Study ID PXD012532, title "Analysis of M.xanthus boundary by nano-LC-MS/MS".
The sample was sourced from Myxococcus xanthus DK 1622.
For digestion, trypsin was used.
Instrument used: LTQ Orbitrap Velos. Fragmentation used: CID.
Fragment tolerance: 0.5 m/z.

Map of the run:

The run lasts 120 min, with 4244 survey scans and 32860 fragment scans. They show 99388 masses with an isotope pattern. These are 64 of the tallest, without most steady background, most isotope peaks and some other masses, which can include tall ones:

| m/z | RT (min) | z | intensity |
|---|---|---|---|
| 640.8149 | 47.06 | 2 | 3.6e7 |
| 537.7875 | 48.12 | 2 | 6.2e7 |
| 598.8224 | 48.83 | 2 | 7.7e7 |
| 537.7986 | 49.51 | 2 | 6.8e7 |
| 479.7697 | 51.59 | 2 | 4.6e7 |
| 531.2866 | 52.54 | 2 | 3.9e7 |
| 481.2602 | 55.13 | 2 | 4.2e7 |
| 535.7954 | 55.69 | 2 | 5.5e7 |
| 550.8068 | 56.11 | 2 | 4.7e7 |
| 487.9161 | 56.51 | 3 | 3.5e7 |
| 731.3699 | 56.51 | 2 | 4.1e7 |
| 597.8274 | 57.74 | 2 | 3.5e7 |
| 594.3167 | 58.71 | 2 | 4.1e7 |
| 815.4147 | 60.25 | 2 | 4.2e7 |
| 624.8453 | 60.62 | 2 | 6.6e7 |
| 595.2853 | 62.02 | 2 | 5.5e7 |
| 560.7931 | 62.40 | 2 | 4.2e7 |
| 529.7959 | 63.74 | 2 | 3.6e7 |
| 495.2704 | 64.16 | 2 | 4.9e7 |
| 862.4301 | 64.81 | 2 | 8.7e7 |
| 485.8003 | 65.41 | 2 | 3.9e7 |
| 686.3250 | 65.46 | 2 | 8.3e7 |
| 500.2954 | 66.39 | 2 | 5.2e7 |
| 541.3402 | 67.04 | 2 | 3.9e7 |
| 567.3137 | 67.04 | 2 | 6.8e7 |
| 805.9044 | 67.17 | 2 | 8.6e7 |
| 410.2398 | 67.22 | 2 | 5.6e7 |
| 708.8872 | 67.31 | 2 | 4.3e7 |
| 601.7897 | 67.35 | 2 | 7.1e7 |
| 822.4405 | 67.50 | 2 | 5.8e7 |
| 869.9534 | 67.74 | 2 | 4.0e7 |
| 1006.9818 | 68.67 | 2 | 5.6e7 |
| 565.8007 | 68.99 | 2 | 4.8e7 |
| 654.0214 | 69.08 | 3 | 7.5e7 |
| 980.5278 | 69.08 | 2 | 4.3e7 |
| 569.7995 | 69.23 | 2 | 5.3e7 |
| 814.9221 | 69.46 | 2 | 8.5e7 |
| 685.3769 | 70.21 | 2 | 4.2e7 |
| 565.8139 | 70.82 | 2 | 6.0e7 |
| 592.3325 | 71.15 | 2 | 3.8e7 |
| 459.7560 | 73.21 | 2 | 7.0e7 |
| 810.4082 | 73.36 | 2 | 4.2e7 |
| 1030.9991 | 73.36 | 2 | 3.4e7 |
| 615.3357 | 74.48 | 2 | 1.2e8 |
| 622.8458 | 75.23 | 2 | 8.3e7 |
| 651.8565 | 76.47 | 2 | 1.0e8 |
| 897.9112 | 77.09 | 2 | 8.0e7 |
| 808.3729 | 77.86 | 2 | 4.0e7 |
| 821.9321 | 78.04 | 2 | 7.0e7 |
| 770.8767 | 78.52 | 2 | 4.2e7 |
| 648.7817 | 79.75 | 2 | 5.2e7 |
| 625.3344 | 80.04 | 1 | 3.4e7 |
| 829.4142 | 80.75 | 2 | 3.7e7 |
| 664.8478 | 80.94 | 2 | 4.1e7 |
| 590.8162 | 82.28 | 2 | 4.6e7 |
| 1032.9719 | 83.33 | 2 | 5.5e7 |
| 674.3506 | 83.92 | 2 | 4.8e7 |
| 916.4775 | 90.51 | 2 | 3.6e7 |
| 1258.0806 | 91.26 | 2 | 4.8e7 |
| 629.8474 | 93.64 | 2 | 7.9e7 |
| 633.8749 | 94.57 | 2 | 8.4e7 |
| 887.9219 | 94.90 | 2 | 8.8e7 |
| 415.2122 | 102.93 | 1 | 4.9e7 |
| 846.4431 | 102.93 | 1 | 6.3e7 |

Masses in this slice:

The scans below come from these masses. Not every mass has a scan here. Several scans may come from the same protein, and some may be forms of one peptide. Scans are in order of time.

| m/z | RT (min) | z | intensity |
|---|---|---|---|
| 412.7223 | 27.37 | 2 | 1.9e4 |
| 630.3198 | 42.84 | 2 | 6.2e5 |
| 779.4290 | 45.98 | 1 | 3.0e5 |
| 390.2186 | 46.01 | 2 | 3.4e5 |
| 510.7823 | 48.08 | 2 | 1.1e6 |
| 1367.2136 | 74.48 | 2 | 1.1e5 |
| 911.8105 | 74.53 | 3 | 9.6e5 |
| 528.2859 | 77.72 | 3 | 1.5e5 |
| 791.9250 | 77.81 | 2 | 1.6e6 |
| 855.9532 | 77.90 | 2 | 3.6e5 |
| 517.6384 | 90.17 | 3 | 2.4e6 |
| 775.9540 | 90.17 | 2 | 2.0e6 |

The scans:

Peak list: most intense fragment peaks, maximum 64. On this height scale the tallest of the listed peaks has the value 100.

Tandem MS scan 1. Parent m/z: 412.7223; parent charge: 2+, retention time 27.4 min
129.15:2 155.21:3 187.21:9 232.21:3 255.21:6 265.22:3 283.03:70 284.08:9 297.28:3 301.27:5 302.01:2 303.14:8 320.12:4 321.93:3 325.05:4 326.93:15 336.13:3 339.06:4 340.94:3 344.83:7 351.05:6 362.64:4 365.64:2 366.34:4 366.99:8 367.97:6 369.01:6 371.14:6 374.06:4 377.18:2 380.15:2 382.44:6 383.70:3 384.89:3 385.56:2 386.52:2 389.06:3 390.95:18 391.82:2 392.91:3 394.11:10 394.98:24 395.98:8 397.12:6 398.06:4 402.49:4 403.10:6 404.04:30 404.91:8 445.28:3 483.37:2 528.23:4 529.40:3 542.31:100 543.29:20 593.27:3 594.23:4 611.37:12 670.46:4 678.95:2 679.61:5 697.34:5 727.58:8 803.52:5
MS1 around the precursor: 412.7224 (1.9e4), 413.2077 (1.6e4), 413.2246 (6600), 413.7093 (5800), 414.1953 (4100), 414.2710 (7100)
Peptide: PGQPAAAGR [0.99]
Labelled peaks: y(2) 232.21, y(3) 303.14, y(5) 445.28, y(6) 542.31, y(7) 670.46, y(8) 727.58, b(2) 155.21, b(3) 283.03, b(4) 380.15, b(7) 593.27, b(3)-H2O 265.22, a(3) 255.21, precursor-H2O++ 404.04, y(6) isotope 543.29

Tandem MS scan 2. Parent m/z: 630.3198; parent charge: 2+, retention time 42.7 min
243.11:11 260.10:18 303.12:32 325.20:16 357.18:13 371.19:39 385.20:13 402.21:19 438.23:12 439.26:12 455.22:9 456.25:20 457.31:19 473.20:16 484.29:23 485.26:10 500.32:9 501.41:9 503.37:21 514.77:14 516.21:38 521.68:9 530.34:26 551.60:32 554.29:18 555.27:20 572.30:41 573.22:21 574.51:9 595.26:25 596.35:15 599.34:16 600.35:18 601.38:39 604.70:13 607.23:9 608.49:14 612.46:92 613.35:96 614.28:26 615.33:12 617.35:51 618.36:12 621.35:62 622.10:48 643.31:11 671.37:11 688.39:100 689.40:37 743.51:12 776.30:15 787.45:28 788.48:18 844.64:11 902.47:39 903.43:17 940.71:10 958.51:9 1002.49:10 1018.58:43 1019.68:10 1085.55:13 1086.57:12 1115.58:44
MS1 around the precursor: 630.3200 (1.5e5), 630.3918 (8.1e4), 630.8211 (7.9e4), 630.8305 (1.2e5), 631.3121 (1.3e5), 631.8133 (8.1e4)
Peptide: ASAQDVANTVQR [0.99]
Labelled peaks: y(2) 303.12, y(3) 402.21, y(4) 503.37, y(5) 617.35, y(6) 688.39, y(7) 787.45, y(8) 902.47, y(9)++ 516.21, y(10)++ 551.60, b(5) 473.20, b(6) 572.30, b(7) 643.31, b(11) 1085.55, y(5)-H2O 599.34, y(5)-NH3 600.35, y(6)-NH3 671.37, b(5)-H2O 455.22, b(5)-NH3 456.25, b(6)-H2O 554.29, b(6)-NH3 555.27, y(3)-NH3 or y(7)-H2O++ 385.20, precursor-H2O++ 621.35, b(6) isotope 573.22, y(5) isotope 618.36, y(6) isotope 689.40, y(7) isotope 788.48, y(8) isotope 903.43

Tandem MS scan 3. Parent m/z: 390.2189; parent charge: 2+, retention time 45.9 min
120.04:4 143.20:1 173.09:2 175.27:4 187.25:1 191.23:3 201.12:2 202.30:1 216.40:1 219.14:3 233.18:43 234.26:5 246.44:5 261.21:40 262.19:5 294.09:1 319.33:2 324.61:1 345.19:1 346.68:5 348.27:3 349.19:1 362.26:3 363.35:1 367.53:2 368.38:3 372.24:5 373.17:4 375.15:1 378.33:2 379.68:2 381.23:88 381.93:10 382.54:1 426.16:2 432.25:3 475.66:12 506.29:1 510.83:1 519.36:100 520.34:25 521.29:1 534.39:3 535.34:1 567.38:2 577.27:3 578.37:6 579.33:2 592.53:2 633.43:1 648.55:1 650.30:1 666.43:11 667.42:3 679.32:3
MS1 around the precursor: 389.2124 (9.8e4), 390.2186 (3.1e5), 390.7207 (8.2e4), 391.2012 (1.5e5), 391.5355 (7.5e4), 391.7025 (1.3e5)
Peptide: LFSGEVK [0.98]
Labelled peaks: y(4) 432.25, y(5) 519.36, y(6) 666.43, b(2) 261.21, b(3) 348.27, b(5) 534.39, a(2) 233.18, precursor-H2O++ 381.23, F immonium 120.04, y(5) isotope 520.34, b(5) isotope 535.34, y(6) isotope 667.42

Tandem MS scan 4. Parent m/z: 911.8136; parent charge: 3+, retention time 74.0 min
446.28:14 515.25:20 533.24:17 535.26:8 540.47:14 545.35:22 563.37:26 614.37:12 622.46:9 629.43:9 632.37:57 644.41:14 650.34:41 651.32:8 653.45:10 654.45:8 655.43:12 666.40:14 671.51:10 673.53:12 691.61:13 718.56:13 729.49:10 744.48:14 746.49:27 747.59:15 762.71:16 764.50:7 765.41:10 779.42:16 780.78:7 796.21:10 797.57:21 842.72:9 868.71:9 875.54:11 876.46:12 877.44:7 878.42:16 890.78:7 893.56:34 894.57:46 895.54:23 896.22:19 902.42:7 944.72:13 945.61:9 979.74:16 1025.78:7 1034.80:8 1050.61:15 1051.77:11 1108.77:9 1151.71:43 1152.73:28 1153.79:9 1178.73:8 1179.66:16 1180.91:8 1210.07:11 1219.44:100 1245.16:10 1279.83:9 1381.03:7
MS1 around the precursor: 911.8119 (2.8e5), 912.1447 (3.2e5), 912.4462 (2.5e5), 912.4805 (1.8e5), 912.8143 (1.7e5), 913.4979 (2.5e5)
Peptide: TPVPARPPGAPGGPTTTQAAELFSGEVK [0.90]
Labelled peaks: y(6) 666.40, y(7) 779.42, y(9) 979.74, y(10) 1050.61, y(11) 1178.73, y(12) 1279.83, b(6) 622.46, b(10) 944.72, b(18)++ 842.72, b(22)++ 1034.80, b(24)++ 1151.71, b(22)-H2O++ 1025.78, y(27)+++ or b(19)++ 878.42, b(10) isotope 945.61, y(10) isotope 1051.77

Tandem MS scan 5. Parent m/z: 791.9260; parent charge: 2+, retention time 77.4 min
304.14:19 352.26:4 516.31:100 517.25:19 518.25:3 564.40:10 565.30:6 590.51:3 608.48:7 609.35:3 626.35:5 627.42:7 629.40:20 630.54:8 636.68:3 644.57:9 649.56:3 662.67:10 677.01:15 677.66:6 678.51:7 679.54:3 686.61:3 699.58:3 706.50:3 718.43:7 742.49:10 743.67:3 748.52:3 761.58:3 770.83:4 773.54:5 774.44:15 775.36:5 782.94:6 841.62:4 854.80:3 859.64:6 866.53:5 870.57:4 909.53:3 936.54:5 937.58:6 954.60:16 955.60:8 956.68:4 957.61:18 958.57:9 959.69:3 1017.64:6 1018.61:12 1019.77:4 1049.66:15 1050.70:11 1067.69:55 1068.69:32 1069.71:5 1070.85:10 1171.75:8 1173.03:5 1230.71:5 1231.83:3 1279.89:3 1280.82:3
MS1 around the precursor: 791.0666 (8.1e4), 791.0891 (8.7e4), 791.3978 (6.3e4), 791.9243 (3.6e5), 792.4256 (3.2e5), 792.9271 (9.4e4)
Peptide: TGGPVTLSQIIPDER [0.99]
Labelled peaks: y(2) 304.14, y(4) 516.31, y(5) 629.40, y(6) 742.49, y(7) 870.57, y(8) 957.61, y(9) 1070.85, y(10) 1171.75, b(7) 626.35, b(9) 841.62, b(10) 954.60, b(11) 1067.69, b(13) 1279.89, b(7)-H2O 608.48, b(10)-H2O 936.54, b(10)-NH3 937.58, b(11)-H2O 1049.66, precursor-H2O++ 782.94, y(4) isotope 517.25, b(7)-H2O isotope 609.35, y(5) isotope 630.54, y(6) isotope 743.67, b(10) isotope 955.60, y(8) isotope 958.57, b(11) isotope 1068.69

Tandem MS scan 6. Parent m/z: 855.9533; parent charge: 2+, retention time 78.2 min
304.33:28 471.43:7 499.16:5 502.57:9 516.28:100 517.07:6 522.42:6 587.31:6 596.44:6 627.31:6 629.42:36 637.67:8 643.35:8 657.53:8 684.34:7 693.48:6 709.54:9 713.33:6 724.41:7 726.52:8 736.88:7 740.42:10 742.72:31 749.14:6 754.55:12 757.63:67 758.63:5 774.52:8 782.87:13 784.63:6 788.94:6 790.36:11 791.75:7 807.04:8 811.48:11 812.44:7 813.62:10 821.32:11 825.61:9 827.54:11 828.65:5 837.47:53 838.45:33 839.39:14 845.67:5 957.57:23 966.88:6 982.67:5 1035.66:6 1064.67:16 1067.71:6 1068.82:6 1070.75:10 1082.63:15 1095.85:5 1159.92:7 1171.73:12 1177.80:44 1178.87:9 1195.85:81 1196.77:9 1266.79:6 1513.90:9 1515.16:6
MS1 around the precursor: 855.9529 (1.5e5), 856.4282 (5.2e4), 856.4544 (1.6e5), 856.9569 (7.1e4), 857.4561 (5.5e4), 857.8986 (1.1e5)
Against scan 5, the neutral mass is about 128.05 Da heavier. Shared peaks include scan 5's y(2), y(4), y(5), y(6), y(8), y(9) and y(10). Moved by the same mass: scan 5's b(7) to 754.55 (b(9) here), b(10) to 1082.63 (b(12) here), b(11) to 1195.85 (b(13) here).
Peptide: GATGGPVTLSQIIPDER [0.99]
Labelled peaks: y(2) 304.33, y(4) 516.28, y(5) 629.42, y(6) 742.72, y(8) 957.57, y(9) 1070.75, y(10) 1171.73, y(16)++ 827.54, b(9) 754.55, b(12) 1082.63, b(13) 1195.85, y(6)-H2O 724.41, b(7)-H2O 522.42, b(12)-H2O 1064.67, b(13)-H2O 1177.80, a(9) 726.52, a(10) 813.62, b(13)-H2O isotope 1178.87, b(13) isotope 1196.77

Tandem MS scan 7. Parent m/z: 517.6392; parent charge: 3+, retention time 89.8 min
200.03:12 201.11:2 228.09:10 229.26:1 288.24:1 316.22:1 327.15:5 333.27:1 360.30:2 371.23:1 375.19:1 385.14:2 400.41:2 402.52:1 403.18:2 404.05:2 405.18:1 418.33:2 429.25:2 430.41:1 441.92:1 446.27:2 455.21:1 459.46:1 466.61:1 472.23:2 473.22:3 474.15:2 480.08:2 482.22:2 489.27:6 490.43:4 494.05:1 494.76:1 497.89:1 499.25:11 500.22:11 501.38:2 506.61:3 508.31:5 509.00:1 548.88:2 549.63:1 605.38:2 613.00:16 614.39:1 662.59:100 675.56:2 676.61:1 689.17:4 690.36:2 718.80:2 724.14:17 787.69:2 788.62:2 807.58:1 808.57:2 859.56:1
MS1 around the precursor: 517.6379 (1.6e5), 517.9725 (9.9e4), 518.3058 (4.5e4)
Peptide: NIVQVIQQLDKPR [0.98]
Labelled peaks: y(8)++ 499.25, y(9)++ 548.88, y(10)++ 613.00, y(11)++ 662.59, b(2) 228.09, b(3) 327.15, b(12)++ 689.17, a(2) 200.03

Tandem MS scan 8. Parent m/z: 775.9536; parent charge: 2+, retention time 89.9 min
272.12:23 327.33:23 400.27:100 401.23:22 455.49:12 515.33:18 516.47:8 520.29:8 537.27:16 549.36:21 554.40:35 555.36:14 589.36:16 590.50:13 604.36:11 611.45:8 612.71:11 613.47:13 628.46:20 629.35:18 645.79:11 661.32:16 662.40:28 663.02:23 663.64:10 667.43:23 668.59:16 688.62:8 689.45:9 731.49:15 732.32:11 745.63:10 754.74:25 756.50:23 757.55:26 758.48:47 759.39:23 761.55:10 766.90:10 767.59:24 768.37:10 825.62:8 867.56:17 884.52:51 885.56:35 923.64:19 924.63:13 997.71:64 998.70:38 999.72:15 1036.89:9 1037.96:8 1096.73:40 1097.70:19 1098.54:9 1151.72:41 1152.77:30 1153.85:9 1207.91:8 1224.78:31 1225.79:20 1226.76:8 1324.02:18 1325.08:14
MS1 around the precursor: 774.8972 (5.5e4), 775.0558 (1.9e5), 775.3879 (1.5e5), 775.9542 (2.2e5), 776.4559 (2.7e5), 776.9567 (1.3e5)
Peptide: NIVQVIQQLDKPR [0.99]
Labelled peaks: y(2) 272.12, y(3) 400.27, y(4) 515.33, y(5) 628.46, y(6) 756.50, y(7) 884.52, y(8) 997.71, y(9) 1096.73, y(10) 1224.78, b(3) 327.33, b(5) 554.40, b(6) 667.43, b(8) 923.64, b(10) 1151.72, y(5)-NH3 611.45, y(7)-NH3 867.56, b(5)-NH3 537.27, precursor-H2O++ 766.90, y(3) isotope 401.23, y(4) isotope 516.47, b(5) isotope 555.36, y(7) isotope 885.56, b(8) isotope 924.63, y(8) isotope 998.70, y(9) isotope 1097.70, b(10) isotope 1152.77, y(10) isotope 1225.79

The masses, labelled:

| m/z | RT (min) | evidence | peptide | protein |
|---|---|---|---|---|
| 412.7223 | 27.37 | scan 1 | PGQPAAAGR | gspD |
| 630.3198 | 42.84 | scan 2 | ASAQDVANTVQR | gspD |
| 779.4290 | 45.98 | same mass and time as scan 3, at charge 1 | LFSGEVK | gspD |
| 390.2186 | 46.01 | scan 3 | LFSGEVK | gspD |
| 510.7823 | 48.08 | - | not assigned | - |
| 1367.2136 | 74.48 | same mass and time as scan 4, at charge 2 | TPVPARPPGAPGGPTTTQAAELFSGEVK | gspD |
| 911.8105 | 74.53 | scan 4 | TPVPARPPGAPGGPTTTQAAELFSGEVK | gspD |
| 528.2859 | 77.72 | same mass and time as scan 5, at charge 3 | TGGPVTLSQIIPDER | gspD |
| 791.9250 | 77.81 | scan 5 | TGGPVTLSQIIPDER | gspD |
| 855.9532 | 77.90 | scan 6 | GATGGPVTLSQIIPDER | gspD |
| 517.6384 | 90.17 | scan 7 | NIVQVIQQLDKPR | gspD |
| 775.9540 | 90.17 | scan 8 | NIVQVIQQLDKPR | gspD |

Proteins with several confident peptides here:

- Scans 1, 2, 3, 4, 5, 6, 7 and 8: 7 peptides of General secretion pathway protein D (gspD, Q1D9E0). These scans cover residues 243-254, 263-271, 290-306, 371-398 and 419-431 of its 863 residues.